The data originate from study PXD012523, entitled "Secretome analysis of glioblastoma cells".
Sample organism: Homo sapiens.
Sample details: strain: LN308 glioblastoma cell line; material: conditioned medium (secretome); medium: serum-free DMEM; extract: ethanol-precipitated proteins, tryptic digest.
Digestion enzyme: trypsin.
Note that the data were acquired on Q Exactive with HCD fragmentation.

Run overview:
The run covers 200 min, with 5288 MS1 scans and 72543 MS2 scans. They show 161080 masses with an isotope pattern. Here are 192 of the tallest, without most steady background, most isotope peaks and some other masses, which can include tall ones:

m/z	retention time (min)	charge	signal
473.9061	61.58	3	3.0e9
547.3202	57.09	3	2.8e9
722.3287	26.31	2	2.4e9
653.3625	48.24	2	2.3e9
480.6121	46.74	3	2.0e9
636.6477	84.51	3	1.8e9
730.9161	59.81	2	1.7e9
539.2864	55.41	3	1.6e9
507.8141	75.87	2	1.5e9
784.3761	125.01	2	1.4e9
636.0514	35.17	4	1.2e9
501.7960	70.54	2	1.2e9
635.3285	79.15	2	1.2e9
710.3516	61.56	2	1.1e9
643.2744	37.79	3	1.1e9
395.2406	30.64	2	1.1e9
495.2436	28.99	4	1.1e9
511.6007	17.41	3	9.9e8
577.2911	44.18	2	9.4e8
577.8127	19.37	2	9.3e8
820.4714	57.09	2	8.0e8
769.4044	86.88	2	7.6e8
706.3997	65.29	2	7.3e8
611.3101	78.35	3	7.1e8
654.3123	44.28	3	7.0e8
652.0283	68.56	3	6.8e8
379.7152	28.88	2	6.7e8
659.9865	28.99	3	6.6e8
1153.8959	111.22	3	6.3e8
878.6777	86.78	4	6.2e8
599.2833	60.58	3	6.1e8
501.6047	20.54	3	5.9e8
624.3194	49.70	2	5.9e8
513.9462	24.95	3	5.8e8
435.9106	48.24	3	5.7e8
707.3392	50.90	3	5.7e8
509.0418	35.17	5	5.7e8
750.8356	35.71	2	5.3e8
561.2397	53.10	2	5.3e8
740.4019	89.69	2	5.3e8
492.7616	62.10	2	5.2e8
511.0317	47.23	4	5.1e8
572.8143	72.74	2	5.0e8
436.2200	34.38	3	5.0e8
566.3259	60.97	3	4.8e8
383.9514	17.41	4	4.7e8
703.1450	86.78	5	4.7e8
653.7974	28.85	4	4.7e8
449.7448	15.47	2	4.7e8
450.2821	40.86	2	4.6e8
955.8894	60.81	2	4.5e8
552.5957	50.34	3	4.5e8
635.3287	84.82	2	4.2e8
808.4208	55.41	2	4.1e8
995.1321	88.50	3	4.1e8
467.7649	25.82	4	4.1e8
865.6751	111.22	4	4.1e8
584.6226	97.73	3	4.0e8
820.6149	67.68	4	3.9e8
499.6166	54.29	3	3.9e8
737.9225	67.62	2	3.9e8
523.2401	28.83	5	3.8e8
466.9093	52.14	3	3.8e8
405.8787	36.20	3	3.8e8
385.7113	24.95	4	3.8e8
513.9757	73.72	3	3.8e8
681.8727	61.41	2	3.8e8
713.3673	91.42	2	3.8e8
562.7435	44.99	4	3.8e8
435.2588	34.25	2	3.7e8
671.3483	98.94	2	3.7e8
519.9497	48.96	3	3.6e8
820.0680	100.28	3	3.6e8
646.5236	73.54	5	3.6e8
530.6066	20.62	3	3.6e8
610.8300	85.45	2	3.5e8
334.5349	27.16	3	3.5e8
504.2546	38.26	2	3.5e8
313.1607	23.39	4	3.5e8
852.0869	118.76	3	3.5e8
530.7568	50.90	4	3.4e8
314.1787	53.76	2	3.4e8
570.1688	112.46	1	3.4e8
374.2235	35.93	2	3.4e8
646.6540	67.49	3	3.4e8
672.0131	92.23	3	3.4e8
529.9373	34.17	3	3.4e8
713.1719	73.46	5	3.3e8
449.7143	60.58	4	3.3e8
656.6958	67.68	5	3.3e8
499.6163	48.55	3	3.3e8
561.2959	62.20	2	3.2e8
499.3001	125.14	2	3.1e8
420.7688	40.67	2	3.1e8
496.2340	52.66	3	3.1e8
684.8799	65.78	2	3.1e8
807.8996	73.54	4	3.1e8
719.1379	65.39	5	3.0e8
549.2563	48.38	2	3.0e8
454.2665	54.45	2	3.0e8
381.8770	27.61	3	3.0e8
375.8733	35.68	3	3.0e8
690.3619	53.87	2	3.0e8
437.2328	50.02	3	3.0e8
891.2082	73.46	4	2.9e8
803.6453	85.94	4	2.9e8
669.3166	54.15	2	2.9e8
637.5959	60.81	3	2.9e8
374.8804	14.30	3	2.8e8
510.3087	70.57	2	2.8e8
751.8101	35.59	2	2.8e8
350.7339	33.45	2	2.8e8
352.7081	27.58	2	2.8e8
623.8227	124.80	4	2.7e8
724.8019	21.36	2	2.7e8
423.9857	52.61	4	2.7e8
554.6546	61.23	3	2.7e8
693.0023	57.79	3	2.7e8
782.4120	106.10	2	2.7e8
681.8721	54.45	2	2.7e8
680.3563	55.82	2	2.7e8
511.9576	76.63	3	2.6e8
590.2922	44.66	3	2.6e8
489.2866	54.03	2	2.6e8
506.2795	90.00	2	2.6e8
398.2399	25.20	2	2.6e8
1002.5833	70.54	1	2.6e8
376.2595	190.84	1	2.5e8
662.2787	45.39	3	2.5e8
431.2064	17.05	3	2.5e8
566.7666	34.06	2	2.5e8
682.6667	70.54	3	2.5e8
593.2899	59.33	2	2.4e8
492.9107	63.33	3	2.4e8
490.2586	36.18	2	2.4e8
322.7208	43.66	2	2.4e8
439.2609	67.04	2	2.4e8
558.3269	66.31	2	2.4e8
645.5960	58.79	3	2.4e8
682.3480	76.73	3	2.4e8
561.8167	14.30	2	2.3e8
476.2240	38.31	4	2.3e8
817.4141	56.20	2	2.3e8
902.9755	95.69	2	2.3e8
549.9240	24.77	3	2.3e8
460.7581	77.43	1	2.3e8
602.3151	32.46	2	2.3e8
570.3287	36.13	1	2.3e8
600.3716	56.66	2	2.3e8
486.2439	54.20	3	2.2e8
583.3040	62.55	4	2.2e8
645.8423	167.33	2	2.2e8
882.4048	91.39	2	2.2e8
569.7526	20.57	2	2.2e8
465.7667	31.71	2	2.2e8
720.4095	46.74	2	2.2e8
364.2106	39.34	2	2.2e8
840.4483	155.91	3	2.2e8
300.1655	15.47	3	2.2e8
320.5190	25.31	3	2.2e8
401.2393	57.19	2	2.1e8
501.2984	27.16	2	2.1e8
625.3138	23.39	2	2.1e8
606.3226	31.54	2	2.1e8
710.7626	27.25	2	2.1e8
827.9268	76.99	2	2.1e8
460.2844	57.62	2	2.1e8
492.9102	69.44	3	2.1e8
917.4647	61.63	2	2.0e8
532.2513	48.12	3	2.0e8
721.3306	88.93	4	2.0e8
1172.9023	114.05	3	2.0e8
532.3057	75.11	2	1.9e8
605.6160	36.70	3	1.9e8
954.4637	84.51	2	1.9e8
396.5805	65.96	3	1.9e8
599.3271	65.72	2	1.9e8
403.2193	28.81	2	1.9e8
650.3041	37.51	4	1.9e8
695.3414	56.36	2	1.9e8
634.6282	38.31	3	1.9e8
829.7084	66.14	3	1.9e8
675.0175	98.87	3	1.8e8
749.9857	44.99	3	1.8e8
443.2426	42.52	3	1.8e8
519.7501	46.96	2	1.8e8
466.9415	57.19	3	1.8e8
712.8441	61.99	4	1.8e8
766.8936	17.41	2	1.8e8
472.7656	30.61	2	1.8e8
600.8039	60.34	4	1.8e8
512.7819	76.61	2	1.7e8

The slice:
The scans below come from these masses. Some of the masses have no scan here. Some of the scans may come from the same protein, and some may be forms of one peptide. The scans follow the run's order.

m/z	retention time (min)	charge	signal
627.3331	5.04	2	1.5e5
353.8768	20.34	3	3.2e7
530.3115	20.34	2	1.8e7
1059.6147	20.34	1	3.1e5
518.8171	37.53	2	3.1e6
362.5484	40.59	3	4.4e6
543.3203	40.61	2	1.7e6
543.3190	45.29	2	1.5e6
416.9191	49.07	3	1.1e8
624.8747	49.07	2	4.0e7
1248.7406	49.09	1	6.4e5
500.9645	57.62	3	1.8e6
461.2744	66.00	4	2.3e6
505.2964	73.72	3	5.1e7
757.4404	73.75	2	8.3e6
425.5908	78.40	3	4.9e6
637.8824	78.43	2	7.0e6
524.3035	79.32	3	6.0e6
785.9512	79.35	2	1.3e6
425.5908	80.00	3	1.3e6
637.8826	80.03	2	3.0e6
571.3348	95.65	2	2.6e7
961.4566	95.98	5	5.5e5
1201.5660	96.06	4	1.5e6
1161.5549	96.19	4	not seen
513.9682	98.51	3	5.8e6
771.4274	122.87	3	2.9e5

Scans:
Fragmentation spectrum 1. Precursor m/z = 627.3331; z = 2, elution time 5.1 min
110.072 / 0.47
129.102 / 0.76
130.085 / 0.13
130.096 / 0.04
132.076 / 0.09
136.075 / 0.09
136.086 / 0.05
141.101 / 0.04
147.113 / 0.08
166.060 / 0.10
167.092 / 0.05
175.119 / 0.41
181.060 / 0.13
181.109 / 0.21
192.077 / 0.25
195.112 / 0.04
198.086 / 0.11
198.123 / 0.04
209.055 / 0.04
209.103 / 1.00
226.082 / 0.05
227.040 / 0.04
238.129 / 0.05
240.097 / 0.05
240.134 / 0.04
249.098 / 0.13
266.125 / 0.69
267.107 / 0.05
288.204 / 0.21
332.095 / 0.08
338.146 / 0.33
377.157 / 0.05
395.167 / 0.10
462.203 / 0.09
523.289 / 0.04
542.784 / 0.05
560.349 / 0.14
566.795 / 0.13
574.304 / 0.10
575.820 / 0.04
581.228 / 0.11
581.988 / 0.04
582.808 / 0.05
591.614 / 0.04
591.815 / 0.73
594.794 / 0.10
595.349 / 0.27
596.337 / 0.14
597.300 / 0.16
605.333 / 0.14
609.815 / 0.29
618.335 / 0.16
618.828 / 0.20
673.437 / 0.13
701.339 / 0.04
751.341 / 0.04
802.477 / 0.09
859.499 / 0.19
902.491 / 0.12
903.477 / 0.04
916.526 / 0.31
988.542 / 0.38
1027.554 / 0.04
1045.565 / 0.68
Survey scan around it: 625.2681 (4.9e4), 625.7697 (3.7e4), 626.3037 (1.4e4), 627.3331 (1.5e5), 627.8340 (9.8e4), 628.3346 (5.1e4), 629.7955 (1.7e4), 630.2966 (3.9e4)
Explained peaks:
b2 209.103
y9^2 591.815
y8 1045.565
immonium H 110.072
y1 175.119
b3 338.146
y7 916.526
a2 181.109
precursor-H2O^2 618.335
y4 560.349
y5 673.437
internal HE-H2O 249.098
b5 581.228
y6 802.477
internal HE 267.107
y9-H2O^2 582.808
y8-H2O 1027.554
y8^2 523.289
Top hit: AHENEITK[+57.0215]VR
Reliability: likely
Source protein: Decorin (DCN, P07585), if the peptide is right

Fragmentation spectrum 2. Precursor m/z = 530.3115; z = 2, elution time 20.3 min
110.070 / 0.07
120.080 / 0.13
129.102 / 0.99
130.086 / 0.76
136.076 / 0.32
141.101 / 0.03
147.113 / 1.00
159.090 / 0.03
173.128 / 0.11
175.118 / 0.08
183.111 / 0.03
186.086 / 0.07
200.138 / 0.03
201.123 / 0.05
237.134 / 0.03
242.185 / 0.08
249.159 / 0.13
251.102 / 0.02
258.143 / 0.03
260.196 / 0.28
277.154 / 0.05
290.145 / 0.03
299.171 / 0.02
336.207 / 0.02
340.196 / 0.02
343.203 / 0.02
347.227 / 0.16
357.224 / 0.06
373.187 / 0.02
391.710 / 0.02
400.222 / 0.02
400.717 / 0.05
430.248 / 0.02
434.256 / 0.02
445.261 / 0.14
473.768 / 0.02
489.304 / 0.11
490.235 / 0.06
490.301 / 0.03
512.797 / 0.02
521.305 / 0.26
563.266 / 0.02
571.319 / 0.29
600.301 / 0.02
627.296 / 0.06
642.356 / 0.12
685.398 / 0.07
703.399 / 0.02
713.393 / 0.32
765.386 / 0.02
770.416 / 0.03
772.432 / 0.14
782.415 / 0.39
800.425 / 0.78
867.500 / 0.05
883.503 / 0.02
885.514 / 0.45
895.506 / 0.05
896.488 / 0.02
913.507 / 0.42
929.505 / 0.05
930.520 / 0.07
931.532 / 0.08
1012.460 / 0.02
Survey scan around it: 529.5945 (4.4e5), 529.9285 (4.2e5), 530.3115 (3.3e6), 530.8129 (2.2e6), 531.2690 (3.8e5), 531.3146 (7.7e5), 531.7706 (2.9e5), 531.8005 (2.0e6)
Explained peaks:
y1 147.113
y1-H2O 129.102
b8 800.425
y1-NH3 130.086
a9 885.514
b9 913.507
b8-H2O 782.415
b7 713.393
b5 571.319
y2 260.196
precursor-H2O^2 521.305
y3 347.227
a8 772.432
b6 642.356
y5 489.304
a2 173.128
y2-H2O 242.185
a7 685.398
b3 357.224
b8^2 400.717
y9-NH3 929.505
b9-H2O 895.506
b2 201.123
b5-H2O^2 277.154
b2-H2O 183.111
b3-NH3 340.196
y8^2 430.248
y9^2 473.768
b8-H2O^2 391.710
y7 703.399
b9-NH3 896.488
Top hit: ISRVDAASLK
Reliability: confident
Source protein: Decorin (DCN, P07585)

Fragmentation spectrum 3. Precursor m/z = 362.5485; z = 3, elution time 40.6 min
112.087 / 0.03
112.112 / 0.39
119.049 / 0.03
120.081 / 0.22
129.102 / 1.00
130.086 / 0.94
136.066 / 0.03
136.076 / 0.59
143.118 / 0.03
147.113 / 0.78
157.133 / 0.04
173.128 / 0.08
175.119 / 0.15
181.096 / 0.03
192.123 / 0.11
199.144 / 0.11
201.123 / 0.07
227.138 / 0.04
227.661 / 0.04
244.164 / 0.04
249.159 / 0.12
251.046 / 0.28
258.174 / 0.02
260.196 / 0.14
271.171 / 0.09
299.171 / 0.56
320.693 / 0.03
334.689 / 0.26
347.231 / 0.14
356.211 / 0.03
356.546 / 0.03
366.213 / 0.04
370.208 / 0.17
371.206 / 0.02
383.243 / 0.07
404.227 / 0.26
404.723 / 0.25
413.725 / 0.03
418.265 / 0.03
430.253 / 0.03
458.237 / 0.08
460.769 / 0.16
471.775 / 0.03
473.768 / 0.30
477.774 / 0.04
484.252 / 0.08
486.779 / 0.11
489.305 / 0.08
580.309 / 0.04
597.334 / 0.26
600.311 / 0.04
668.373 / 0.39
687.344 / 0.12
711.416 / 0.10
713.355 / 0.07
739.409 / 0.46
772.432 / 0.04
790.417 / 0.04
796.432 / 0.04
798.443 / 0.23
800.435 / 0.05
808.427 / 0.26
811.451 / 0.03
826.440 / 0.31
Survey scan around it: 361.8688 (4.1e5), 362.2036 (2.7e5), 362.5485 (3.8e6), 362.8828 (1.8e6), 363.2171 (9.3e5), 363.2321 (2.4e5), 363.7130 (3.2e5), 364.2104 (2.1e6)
Relative to scan 2, the neutral mass is about 26.02 Da heavier. The peaks in common include scan 2's y1, y2, y3, y5, y8^2 and y9^2. Shifted by that mass: that scan's b2 to 227.138, b3 to 383.243, b5 to 597.334, b6 to 668.373, b7 to 739.409.
Explained peaks:
y1-H2O 129.102
y1-NH3 130.086
y1 147.113
b5^2 299.171
b7 739.409
a1 112.112
b6 668.373
b8 826.440
y9^2 473.768
b8-H2O 808.427
b6^2 334.689
b5 597.334
b8-H2O^2 404.723
a8 798.443
b7^2 370.208
y2 260.196
y3 347.231
a2 199.144
b3^2 192.123
a7 711.416
internal SRVD 458.237
y5 489.305
b3 383.243
y4-NH3^2 201.123
b3-NH3 366.213
b5-NH3 580.309
b2 227.138
precursor-H2O^3 356.546
y4 418.265
b8^2 413.725
y8^2 430.253
immonium R-NH3 112.087
internal RVD 371.206
Top hit: [+26.0157]-ISRVDAASLK
Reliability: probable
Source protein: Decorin (DCN, P07585)

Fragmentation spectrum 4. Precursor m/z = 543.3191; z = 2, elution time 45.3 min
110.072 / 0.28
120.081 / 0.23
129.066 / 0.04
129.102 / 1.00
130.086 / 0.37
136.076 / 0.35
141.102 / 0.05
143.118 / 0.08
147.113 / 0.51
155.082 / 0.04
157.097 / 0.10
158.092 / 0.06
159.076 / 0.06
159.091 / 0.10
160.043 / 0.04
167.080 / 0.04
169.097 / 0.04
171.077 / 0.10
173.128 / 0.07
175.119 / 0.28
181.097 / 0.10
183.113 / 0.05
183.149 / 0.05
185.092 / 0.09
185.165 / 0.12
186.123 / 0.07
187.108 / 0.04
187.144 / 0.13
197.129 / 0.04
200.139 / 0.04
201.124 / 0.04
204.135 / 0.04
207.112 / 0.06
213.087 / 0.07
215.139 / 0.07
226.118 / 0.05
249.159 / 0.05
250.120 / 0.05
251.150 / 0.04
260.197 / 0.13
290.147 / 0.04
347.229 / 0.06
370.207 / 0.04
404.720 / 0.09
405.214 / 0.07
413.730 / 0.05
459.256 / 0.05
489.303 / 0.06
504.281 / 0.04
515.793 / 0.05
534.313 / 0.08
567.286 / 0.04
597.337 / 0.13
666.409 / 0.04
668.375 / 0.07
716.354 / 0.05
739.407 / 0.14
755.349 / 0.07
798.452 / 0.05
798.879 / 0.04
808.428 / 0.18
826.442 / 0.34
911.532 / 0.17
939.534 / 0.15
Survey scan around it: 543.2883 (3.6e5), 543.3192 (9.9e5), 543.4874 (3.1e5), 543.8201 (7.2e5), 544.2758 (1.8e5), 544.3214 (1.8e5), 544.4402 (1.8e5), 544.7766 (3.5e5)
Explained peaks:
y1-H2O 129.102
y1 147.113
y1-NH3 130.086
b8 826.442
b8-H2O 808.428
a9 911.532
b9 939.534
b7 739.407
b5 597.337
y2 260.197
b8-H2O^2 404.720
precursor-H2O^2 534.313
b8-NH3^2 405.214
b6 668.375
y5 489.303
y3 347.229
a8 798.452
b8^2 413.730
b7^2 370.207
Top hit: [+26.0157]-ISRVDAASLK
Reliability: unlikely
Source protein: Decorin (DCN, P07585), if the peptide is right

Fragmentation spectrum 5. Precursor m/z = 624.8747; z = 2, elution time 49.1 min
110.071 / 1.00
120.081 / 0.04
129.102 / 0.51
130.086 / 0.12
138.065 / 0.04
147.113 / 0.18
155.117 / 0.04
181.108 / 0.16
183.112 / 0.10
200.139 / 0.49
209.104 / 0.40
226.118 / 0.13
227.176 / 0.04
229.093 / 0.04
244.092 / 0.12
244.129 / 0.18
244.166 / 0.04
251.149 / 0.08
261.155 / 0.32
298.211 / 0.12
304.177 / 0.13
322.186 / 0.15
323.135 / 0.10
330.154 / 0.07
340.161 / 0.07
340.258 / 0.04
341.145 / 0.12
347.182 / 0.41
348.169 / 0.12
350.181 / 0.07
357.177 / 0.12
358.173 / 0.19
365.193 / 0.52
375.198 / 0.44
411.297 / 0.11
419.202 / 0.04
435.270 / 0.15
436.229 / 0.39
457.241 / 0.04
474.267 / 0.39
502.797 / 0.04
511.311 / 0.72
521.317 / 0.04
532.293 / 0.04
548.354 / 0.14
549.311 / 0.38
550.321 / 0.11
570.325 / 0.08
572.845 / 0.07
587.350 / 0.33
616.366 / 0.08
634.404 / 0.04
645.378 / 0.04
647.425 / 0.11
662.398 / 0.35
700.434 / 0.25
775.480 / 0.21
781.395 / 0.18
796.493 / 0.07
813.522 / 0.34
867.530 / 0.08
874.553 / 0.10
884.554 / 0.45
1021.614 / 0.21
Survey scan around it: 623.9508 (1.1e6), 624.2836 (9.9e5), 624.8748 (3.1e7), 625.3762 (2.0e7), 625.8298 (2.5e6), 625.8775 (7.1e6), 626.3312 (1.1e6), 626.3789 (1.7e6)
Explained peaks:
immonium H 110.071
y9^2 511.311
b3 365.193
y1-H2O 129.102
a2 200.139
y8 884.554
y3 375.198
b3-H2O 347.182
internal HA 209.104
b4 436.229
y4 474.267
b5 549.311
b6 662.398
y7 813.522
y5 587.350
y2 261.155
y6 700.434
y9 1021.614
b7 775.480
y3-NH3 358.173
y1 147.113
y2-NH3 244.129
internal HA-CO 181.108
internal LHA 322.186
internal LHAL 435.270
b3-NH3 348.169
y1-NH3 130.086
internal ALI 298.211
internal ALIL 411.297
b8 874.553
y8-NH3 867.530
internal LH 251.149
precursor-NH3^2 616.366
y5-NH3 570.325
y7-NH3 796.493
internal NN 229.093
b4-NH3 419.202
y4-NH3 457.241
internal LI 227.176
internal LIL 340.258
y9-NH3^2 502.797
a5 521.317
a6 634.404
Top hit: NLHALILVNNK
Reliability: confident
Source protein: Decorin (DCN, P07585)

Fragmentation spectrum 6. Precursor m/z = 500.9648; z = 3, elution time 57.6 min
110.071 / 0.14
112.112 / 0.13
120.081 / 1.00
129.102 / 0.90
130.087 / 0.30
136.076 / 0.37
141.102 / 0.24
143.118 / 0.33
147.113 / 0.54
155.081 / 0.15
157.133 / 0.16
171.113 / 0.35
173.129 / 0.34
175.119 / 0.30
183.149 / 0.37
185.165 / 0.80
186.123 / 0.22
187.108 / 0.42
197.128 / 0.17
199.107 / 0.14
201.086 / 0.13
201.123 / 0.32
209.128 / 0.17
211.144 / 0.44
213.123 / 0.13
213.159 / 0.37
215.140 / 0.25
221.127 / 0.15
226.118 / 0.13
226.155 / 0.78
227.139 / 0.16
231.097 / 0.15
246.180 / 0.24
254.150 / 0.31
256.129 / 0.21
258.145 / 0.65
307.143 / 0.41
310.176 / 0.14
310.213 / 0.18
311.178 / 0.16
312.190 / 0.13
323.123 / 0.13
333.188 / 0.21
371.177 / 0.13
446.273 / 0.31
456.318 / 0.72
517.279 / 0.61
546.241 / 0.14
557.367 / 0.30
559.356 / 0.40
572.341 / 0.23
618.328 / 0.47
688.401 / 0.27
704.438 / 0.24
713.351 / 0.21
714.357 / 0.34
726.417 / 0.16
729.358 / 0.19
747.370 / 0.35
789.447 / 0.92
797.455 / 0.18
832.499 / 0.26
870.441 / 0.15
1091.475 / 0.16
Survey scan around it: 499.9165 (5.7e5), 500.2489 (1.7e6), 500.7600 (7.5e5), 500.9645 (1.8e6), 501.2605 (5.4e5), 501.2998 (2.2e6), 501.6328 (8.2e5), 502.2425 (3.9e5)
Explained peaks:
immonium F 120.081
y1-H2O 129.102
y4 456.318
b2 258.145
y1 147.113
b1 171.113
a1 143.118
y5 557.367
y1-NH3 130.087
y8 832.499
y6 704.438
y2 246.180
b5 572.341
internal PLV 310.213
b8 797.455
b7 726.417
internal TPL 312.190
internal PGA 226.118
Top hit: [+57.0215]-ISKVSPGAFTPLVK
Reliability: likely
Not ruled out: ISK[+57.0215]VSPGAFTPLVK [unlikely]
Source protein: Decorin (DCN, P07585)

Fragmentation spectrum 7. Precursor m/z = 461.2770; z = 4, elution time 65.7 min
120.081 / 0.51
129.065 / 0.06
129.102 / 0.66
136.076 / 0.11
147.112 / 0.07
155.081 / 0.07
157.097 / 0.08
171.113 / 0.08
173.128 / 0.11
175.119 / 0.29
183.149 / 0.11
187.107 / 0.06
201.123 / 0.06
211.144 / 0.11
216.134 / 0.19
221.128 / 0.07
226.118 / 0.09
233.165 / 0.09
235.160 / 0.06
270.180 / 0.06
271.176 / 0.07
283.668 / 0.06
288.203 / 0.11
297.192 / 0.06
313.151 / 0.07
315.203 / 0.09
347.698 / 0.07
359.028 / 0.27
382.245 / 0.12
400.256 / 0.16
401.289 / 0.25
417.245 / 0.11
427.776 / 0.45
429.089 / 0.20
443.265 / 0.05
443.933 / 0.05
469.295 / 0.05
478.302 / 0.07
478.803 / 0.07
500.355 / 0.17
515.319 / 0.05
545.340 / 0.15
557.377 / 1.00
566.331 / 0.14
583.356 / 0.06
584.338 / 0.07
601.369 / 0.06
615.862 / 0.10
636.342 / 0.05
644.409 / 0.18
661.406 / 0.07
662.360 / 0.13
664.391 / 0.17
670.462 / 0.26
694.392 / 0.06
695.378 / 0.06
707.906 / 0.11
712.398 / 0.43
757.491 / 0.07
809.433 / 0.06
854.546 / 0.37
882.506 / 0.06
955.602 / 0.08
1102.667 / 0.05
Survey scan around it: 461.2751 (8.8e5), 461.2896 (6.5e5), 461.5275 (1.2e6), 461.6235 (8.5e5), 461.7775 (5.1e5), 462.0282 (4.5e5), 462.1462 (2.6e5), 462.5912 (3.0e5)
Explained peaks:
immonium F 120.081
y7^2 427.776
y7 854.546
y1 175.119
y5 644.409
y12^2 664.391
y4 545.340
a2 173.128
y3 417.245
y13^2 707.906
y11^2 615.862
internal PGA 226.118
internal SKV 315.203
y8 955.602
y8^2 13C 478.803
y8^2 478.302
y6 757.491
internal SPGA 313.151
b2 201.123
internal SKV-H2O 297.192
b5 515.319
y12^3 443.265
y9 1102.667
y8-H2O^2 469.295
Top hit: ISKVSPGAFTPLVKLER
Reliability: confident
Source protein: Decorin (DCN, P07585)

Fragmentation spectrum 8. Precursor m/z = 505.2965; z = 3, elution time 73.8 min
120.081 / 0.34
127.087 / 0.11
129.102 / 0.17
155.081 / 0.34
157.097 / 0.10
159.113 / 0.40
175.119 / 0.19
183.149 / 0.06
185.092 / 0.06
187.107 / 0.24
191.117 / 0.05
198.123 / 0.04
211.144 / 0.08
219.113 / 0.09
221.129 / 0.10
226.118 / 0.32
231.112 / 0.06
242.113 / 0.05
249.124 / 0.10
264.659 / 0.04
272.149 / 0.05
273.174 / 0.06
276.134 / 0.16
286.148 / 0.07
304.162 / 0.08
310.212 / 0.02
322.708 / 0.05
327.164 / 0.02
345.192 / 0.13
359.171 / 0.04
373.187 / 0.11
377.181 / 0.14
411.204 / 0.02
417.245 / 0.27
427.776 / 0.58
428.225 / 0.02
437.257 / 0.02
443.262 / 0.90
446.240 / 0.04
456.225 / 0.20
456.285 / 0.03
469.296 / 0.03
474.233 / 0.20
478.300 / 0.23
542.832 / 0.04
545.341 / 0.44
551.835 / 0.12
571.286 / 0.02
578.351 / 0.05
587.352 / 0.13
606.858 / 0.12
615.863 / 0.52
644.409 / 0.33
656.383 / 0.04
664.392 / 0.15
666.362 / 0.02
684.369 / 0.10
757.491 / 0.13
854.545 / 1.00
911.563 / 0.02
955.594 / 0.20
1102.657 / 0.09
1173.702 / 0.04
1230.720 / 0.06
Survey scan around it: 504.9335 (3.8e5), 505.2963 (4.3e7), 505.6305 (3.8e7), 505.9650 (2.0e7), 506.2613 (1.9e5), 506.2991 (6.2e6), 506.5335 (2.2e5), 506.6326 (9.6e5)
Against scan 7, this peptide measures about 328.21 Da lighter. The peaks in common include that scan's y7, y7^2, y8, y8^2, y9, y11^2, y12^2 and y12^3. Moved by the same mass: scan 7's b5 to 187.107 (b2 here).
Explained peaks:
y7 854.545
y12^3 443.262
y7^2 427.776
y11^2 615.863
y4 545.341
a2 159.113
internal PG 155.081
immonium F 120.081
y5 644.409
internal PGA 226.118
y3 417.245
b2 187.107
y8^2 478.300
internal PGAFT 474.233
y8 955.594
y1 175.119
internal GAF 276.134
y12^2 664.392
internal GAFT 377.181
y10^2 587.352
y6 757.491
y9^2 551.835
y11-H2O^2 606.858
internal PG-CO 127.087
internal PGAF 373.187
internal SP-CO 157.097
internal FT-CO 221.129
internal FT 249.124
y9 1102.657
internal AF 219.113
internal PL 211.144
y2 304.162
y2-H2O 286.148
internal FT-H2O 231.112
internal SP 185.092
y11 1230.720
y4^2 273.174
internal PL-CO 183.149
y5^2 322.708
internal SPG 242.113
internal AF-CO 191.117
y10-H2O^2 578.351
y9-H2O^2 542.832
y10 1173.702
y4-NH3^2 264.659
y8-H2O^2 469.296
internal PGAFTP 571.286
internal PLV 310.212
Top hit: VSPGAFTPLVKLER
Reliability: confident
Source protein: Decorin (DCN, P07585)

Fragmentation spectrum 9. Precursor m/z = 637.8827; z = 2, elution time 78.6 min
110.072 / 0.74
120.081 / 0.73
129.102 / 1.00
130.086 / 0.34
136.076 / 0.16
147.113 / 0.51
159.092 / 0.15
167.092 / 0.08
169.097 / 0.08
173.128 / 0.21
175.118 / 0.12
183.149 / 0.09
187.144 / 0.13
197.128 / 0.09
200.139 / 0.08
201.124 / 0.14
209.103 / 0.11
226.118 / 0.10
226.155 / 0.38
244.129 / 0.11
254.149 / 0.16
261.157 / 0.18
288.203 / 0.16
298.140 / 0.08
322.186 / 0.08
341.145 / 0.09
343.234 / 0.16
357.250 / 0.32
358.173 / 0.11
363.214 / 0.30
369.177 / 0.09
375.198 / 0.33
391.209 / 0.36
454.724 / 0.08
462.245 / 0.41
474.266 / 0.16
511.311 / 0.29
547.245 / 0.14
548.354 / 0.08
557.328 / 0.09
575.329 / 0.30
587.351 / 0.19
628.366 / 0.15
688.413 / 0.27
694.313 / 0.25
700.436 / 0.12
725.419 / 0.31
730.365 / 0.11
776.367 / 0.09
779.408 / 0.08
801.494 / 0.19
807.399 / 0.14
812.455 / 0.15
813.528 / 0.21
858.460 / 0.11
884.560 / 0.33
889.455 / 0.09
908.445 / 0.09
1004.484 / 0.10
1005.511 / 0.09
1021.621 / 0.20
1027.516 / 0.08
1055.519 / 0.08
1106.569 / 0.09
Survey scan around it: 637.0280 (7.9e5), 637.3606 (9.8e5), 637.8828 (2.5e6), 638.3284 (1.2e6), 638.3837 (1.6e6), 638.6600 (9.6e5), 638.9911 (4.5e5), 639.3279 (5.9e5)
Relative to scan 5, the neutral mass is about 26.02 Da heavier. The peaks in common include scan 5's y2, y3, y4, y5, y6, y8, y9 and y9^2. Moved by the same mass: that scan's b3 to 391.209, b4 to 462.245, b5 to 575.329, b6 to 688.413, b7 to 801.494.
Explained peaks:
y1-H2O 129.102
immonium H 110.072
y1 147.113
b4 462.245
a2 226.155
b3 391.209
y1-NH3 130.086
y3 375.198
y8 884.560
b5 575.329
a3 363.214
y9^2 511.311
b6 688.413
y9 1021.621
b7 801.494
y5 587.351
y2 261.157
y4 474.266
b2 254.149
y6 700.436
y2-NH3 244.129
internal HA 209.103
y3-NH3 358.173
internal LHA 322.186
Top hit: [+26.0157]-NLHALILVNNK
Reliability: probable
Source protein: Decorin (DCN, P07585)

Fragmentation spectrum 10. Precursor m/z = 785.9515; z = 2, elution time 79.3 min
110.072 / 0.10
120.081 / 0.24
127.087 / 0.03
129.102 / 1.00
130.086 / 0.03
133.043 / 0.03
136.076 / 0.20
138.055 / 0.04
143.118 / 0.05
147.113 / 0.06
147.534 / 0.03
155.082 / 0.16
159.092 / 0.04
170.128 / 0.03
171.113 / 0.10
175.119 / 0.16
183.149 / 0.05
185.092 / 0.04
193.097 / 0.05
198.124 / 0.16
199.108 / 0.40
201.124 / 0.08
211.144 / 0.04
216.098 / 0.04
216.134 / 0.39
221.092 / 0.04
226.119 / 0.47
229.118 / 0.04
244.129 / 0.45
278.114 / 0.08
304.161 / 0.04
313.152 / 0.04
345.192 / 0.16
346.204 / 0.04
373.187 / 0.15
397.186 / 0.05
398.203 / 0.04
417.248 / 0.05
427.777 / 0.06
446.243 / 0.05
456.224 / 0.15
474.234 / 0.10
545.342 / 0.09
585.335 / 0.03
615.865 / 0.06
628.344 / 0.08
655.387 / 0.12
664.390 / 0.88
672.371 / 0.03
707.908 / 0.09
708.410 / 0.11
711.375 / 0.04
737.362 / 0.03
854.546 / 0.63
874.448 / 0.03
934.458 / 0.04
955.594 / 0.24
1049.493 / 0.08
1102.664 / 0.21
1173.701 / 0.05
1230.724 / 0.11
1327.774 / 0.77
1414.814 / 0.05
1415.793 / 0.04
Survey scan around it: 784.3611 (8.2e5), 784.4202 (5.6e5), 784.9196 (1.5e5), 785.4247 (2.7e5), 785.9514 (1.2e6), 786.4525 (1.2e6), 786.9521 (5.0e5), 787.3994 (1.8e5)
Relative to scan 8, the neutral mass is about 57.02 Da heavier. Recurring here: that scan's y7, y7^2, y8, y9, y10, y11, y11^2 and y12^2. Shifted by that mass: that scan's b2 to 244.129.
Explained peaks:
a1 129.102
y12^2 664.390
y12 1327.774
y7 854.546
b2-H2O 226.119
b2 244.129
internal TP 199.108
a2 216.134
y8 955.594
immonium F 120.081
y9 1102.664
internal PG 155.082
y1 175.119
internal PGAF 373.187
y12-H2O^2 655.387
y11 1230.724
y13^2 13C 708.410
internal PGAFT 474.234
internal TP-CO 171.113
y13^2 707.908
y4 545.342
y11^2 615.865
y7^2 427.777
y3 417.248
y13 1414.814
y10 1173.701
internal PL-CO 183.149
y2 304.161
internal PL 211.144
b4 398.203
internal SPGA 313.152
internal SP 185.092
internal PG-CO 127.087
Top hit: [+57.0215]-VSPGAFTPLVKLER
Reliability: probable
Source protein: Decorin (DCN, P07585)

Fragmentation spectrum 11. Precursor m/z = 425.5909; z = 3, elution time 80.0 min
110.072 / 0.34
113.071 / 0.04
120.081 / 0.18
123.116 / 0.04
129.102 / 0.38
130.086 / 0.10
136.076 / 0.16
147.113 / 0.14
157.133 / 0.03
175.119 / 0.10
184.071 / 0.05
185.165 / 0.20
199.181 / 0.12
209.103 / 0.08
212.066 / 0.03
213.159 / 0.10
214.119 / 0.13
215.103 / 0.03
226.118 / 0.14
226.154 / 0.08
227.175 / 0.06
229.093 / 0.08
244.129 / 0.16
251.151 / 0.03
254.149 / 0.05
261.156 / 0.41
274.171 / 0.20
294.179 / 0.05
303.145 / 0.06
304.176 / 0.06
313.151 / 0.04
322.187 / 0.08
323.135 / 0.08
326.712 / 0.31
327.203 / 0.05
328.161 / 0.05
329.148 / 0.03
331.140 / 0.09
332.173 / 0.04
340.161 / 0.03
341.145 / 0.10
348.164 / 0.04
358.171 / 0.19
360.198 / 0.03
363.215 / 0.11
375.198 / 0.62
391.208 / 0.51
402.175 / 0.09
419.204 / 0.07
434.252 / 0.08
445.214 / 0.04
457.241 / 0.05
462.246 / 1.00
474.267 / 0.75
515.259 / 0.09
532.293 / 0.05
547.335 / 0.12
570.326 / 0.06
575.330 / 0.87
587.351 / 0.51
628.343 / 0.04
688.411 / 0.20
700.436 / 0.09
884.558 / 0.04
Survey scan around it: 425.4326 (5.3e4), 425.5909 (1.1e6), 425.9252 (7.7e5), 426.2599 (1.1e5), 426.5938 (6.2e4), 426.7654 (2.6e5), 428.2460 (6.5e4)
Same neutral mass as scan 9, at another charge. The peaks in common include that scan's b6, y1, y2, y3, y4, y5, y6 and y8.
Explained peaks:
b4 462.246
b5 575.330
y4 474.267
y3 375.198
y5 587.351
b3 391.208
y2 261.156
y1-H2O 129.102
immonium H 110.072
b6 688.411
internal LV-CO 185.165
y3-NH3 358.171
y2-NH3 244.129
y1 147.113
internal VN 214.119
internal LI-CO 199.181
a5 547.335
a3 363.215
internal LV 213.159
y1-NH3 130.086
y6 700.436
a2 226.154
internal NN 229.093
a4 434.252
internal LHA 322.187
internal HA 209.103
y5-NH3 570.326
internal LI 227.175
internal LVN 327.203
internal VNN 328.161
b2 254.149
y5^2 294.179
y4-NH3 457.241
a1 113.071
y8 884.558
internal LH 251.151
Top hit: [+26.0157]-NLHALILVNNK
Reliability: probable
Source protein: Decorin (DCN, P07585)

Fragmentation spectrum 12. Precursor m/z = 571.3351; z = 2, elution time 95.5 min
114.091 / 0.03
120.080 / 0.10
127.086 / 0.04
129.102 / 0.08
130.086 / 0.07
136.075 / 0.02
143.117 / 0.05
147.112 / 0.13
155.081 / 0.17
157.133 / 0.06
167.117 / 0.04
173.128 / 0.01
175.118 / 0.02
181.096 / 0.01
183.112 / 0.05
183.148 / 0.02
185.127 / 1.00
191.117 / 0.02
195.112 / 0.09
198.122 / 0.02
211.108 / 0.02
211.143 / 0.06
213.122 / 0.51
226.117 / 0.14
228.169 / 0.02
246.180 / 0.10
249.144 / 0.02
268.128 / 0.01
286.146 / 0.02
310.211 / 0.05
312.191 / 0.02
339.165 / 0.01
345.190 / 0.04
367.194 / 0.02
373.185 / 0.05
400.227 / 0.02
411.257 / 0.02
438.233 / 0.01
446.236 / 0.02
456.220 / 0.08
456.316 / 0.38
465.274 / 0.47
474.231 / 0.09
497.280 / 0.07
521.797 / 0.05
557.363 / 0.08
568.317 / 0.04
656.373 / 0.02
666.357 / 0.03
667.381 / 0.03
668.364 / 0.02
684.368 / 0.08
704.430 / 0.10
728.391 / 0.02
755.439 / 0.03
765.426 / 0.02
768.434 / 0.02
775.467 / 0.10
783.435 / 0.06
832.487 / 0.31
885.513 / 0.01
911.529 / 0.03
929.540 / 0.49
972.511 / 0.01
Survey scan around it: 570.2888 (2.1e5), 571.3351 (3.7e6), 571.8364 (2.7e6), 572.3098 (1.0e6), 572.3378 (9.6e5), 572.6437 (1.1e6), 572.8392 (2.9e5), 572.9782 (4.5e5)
Explained peaks:
a2 185.127
b2 213.122
y9 929.540
y9^2 465.274
y4 456.316
y8 832.487
internal PG 155.081
internal PGA 226.117
y1 147.112
y2 246.180
y7 775.467
immonium F 120.080
y6 704.430
b2-H2O 195.112
internal PGAFT 474.231
y1-H2O 129.102
y5 557.363
y1-NH3 130.086
internal PL 211.143
internal PLV 310.211
internal PGAF 373.185
internal PG-CO 127.086
y9-H2O 911.529
internal PL-CO 183.148
y2-H2O 228.169
internal TPLV 411.257
b4 367.194
internal TPL 312.191
b5 438.233
Top hit: [+26.0157]-VSPGAFTPLVK
Reliability: possible
Source protein: Decorin (DCN, P07585), if the peptide is right

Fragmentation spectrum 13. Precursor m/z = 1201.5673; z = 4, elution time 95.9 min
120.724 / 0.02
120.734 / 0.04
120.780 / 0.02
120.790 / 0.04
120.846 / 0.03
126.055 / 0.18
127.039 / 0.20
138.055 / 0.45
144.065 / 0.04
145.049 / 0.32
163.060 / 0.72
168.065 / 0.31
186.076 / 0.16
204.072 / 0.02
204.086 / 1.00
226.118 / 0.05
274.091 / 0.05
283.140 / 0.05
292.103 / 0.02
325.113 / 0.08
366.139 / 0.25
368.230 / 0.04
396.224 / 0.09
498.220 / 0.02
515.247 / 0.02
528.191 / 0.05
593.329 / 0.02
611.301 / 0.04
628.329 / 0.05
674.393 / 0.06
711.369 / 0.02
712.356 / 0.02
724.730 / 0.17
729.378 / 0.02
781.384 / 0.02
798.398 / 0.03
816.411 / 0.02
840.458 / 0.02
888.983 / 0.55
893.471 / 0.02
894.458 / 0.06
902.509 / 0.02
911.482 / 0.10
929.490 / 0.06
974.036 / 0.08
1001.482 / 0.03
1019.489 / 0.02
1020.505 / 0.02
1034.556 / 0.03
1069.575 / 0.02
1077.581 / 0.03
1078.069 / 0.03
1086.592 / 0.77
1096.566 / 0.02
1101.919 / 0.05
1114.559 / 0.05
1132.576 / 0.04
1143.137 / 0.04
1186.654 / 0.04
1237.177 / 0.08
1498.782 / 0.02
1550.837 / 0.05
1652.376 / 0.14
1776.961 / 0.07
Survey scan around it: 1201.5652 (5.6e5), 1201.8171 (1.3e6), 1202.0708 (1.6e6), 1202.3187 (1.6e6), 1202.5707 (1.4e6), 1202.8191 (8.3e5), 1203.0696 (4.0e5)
Explained peaks:
oxonium HexNAc 204.086
y20^2 1086.592
y16^2 888.983
oxonium HexNAc fragment 138.055
oxonium HexNAc-2H2O 168.065
oxonium HexHexNAc 366.139
y20^3 724.730
oxonium HexNAc-H2O 186.076
Y1^2 1652.376
b9-H2O 911.482
internal IPQG 396.224
y23^2 1237.177
y18^2 974.036
y16 1776.961
y6 674.393
b9 929.490
Y1^3 1101.919
Y0^2 1550.837
b6 628.329
oxonium Hex2HexNAc 528.191
internal PQ 226.118
internal PQG 283.140
b6-NH3 611.301
oxonium HexNAc fragment 144.065
y22^2 1186.654
y21^2 1143.137
b8-H2O 798.398
y20-H2O^2 1077.581
y20-NH3^2 1078.069
b7-NH3 712.356
y15^2 840.458
b5 515.247
b7 729.378
b5-NH3 498.220
b8 816.411
y8 902.509
b7-H2O 711.369
Top hit: IADTNITSIPQGLPPSLTELHLDGNKISR carrying about 1703 Da of N-glycan of unsettled composition
Reliability: probable
Source protein: Decorin (DCN, P07585)

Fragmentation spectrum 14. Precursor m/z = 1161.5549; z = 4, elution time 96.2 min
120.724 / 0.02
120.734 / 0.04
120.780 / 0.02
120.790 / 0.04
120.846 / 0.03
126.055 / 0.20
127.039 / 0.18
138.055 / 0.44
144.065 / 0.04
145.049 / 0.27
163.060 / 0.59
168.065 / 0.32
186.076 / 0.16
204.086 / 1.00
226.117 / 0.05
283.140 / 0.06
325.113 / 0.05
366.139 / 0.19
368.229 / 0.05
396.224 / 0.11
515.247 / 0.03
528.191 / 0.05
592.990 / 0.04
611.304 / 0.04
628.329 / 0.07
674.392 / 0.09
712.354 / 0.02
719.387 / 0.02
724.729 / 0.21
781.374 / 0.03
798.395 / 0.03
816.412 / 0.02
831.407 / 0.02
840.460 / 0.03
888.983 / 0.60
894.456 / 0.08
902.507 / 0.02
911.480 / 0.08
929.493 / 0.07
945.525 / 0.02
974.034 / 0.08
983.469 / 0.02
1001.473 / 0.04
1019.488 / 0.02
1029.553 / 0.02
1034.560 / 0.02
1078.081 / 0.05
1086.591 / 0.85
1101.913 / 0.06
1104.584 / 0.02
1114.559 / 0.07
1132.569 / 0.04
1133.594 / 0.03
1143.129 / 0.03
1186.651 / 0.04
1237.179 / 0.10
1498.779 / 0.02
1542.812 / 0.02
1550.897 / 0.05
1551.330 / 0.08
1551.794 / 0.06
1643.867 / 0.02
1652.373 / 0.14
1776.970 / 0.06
Explained peaks: -
Top hit: no reliable match

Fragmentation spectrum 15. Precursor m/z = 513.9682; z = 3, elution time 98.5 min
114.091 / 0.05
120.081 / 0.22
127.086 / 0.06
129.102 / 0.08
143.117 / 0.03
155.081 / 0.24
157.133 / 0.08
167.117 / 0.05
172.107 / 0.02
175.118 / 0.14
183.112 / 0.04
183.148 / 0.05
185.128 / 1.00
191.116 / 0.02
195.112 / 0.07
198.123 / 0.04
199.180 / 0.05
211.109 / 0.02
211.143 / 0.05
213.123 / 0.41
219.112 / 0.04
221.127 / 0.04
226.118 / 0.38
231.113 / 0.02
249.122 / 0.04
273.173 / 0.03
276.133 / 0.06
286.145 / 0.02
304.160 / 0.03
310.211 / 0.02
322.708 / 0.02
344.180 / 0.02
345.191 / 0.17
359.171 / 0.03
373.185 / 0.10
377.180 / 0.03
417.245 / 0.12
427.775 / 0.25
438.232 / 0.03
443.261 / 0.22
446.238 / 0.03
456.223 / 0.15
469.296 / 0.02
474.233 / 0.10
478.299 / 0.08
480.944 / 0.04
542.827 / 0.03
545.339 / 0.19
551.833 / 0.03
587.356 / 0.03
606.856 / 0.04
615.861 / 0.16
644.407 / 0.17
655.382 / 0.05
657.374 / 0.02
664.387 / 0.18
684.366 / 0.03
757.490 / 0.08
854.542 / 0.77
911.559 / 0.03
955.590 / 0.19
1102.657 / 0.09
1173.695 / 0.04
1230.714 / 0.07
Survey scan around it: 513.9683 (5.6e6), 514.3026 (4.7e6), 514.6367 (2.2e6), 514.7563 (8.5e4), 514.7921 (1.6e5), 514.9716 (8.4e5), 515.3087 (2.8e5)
Relative to scan 8, the neutral mass is about 26.02 Da heavier. The peaks in common include that scan's y9, y9^2, y10, y10^2, y11, y11^2, y12^2 and y12^3. Moved by the same mass: scan 8's b2 to 213.123.
Explained peaks:
a2 185.128
y7 854.542
b2 213.123
internal PGA 226.118
y7^2 427.775
internal PG 155.081
immonium F 120.081
y12^3 443.261
y8 955.590
y4 545.339
y12^2 664.387
y5 644.407
y11^2 615.861
y1 175.118
y3 417.245
internal PGAFT 474.233
internal PGAF 373.185
y9 1102.657
y6 757.490
y8^2 478.299
b2-H2O 195.112
y11 1230.714
internal PG-CO 127.086
internal GAF 276.133
internal PL-CO 183.148
internal PL 211.143
y12-H2O^2 655.382
y11-H2O^2 606.856
internal FT 249.122
internal FT-CO 221.127
internal AF 219.112
y10 1173.695
y9^2 551.833
y10^2 587.356
y2 304.160
b5 438.232
internal GAFT 377.180
y9-H2O^2 542.827
y4^2 273.173
y8-H2O^2 469.296
internal PLV 310.211
y5^2 322.708
internal FT-H2O 231.113
internal AF-CO 191.116
Top hit: [+26.0157]-VSPGAFTPLVKLER
Reliability: likely
Source protein: Decorin (DCN, P07585), if the peptide is right

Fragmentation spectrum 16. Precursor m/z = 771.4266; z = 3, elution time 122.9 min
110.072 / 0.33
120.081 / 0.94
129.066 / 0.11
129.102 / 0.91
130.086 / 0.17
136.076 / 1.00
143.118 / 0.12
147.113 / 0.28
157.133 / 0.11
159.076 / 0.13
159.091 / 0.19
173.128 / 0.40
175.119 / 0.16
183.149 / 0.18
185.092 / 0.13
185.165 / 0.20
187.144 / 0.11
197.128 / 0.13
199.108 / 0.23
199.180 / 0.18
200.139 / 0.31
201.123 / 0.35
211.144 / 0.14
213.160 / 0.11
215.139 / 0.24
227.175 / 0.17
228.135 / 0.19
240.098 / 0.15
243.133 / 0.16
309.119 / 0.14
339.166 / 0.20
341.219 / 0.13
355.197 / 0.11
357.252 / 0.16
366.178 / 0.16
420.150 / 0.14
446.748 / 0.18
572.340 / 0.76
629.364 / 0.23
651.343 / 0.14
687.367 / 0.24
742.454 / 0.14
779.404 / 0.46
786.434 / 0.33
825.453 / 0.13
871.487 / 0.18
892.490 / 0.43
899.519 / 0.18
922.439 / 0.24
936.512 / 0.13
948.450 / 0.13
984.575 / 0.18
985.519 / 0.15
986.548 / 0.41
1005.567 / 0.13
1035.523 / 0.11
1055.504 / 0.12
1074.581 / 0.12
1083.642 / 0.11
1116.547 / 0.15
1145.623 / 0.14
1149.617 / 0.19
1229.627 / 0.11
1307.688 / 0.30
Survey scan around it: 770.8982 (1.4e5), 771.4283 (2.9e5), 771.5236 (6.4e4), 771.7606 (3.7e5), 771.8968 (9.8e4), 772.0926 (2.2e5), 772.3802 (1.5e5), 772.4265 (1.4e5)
Explained peaks:
immonium Y 136.076
y1-H2O 129.102
y5 572.340
b7 779.404
b8 892.490
y9 986.548
a2 201.123
y7 786.434
immonium H 110.072
y2-H2O 200.139
y12 1307.688
y1 147.113
internal TL 215.139
y6 687.367
internal LV-CO 185.165
y10 1149.617
b8^2 446.748
internal LI-CO 199.180
y8 899.519
internal LI 227.175
y1-NH3 130.086
b3 366.178
b11-H2O 1145.623
b6 651.343
b9 1005.567
internal SA 159.076
internal TL-H2O 197.128
internal LV 213.160
internal PEK 355.197
internal TL-CO 187.144
Top hit: DIHTLAQLISAYSLVDPEKAK
Reliability: probable
Source protein: Signal recognition particle subunit SRP72 (SRP72, O76094)

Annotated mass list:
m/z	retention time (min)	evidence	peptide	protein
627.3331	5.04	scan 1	AHENEITK[+57.0215]VR (uncertain)	DCN, if the peptide is right
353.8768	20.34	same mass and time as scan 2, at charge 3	ISRVDAASLK	DCN
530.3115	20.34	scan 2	ISRVDAASLK	DCN
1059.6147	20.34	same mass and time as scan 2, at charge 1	ISRVDAASLK	DCN
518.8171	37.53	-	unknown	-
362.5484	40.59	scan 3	[+26.0157]-ISRVDAASLK	DCN
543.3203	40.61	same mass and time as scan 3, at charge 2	[+26.0157]-ISRVDAASLK	DCN
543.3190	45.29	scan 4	[+26.0157]-ISRVDAASLK (only a guess)	DCN, if the peptide is right
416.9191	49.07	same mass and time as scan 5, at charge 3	NLHALILVNNK	DCN
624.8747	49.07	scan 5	NLHALILVNNK	DCN
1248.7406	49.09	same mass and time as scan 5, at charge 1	NLHALILVNNK	DCN
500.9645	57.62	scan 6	[+57.0215]-ISKVSPGAFTPLVK (site uncertain)	DCN
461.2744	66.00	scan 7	ISKVSPGAFTPLVKLER	DCN
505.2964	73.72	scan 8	VSPGAFTPLVKLER	DCN
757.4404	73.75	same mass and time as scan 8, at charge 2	VSPGAFTPLVKLER	DCN
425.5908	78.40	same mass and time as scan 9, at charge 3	[+26.0157]-NLHALILVNNK	DCN
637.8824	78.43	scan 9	[+26.0157]-NLHALILVNNK	DCN
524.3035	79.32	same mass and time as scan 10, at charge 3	[+57.0215]-VSPGAFTPLVKLER	DCN
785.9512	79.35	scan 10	[+57.0215]-VSPGAFTPLVKLER	DCN
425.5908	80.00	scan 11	[+26.0157]-NLHALILVNNK	DCN
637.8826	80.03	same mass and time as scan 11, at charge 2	[+26.0157]-NLHALILVNNK	DCN
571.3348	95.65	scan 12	[+26.0157]-VSPGAFTPLVK (uncertain)	DCN, if the peptide is right
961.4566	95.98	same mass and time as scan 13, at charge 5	IADTNITSIPQGLPPSLTELHLDGNKISR, glycosylated (about 1703 Da of glycan, composition uncertain)	DCN
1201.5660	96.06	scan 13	IADTNITSIPQGLPPSLTELHLDGNKISR carrying about 1703 Da of N-glycan of unsettled composition	DCN
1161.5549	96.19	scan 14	unknown	-
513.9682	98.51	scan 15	[+26.0157]-VSPGAFTPLVKLER (uncertain)	DCN, if the peptide is right
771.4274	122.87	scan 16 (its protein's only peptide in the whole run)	DIHTLAQLISAYSLVDPEKAK	SRP72 (rests on one peptide)

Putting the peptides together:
- Scans 2, 3, 5, 6, 7, 8, 9, 10, 11 and 13: 6 peptides of Decorin (DCN, P07585). These scans cover residues 106-133 and 207-242 of its 359 residues. Scans 1, 4, 12 and 15 may belong here too.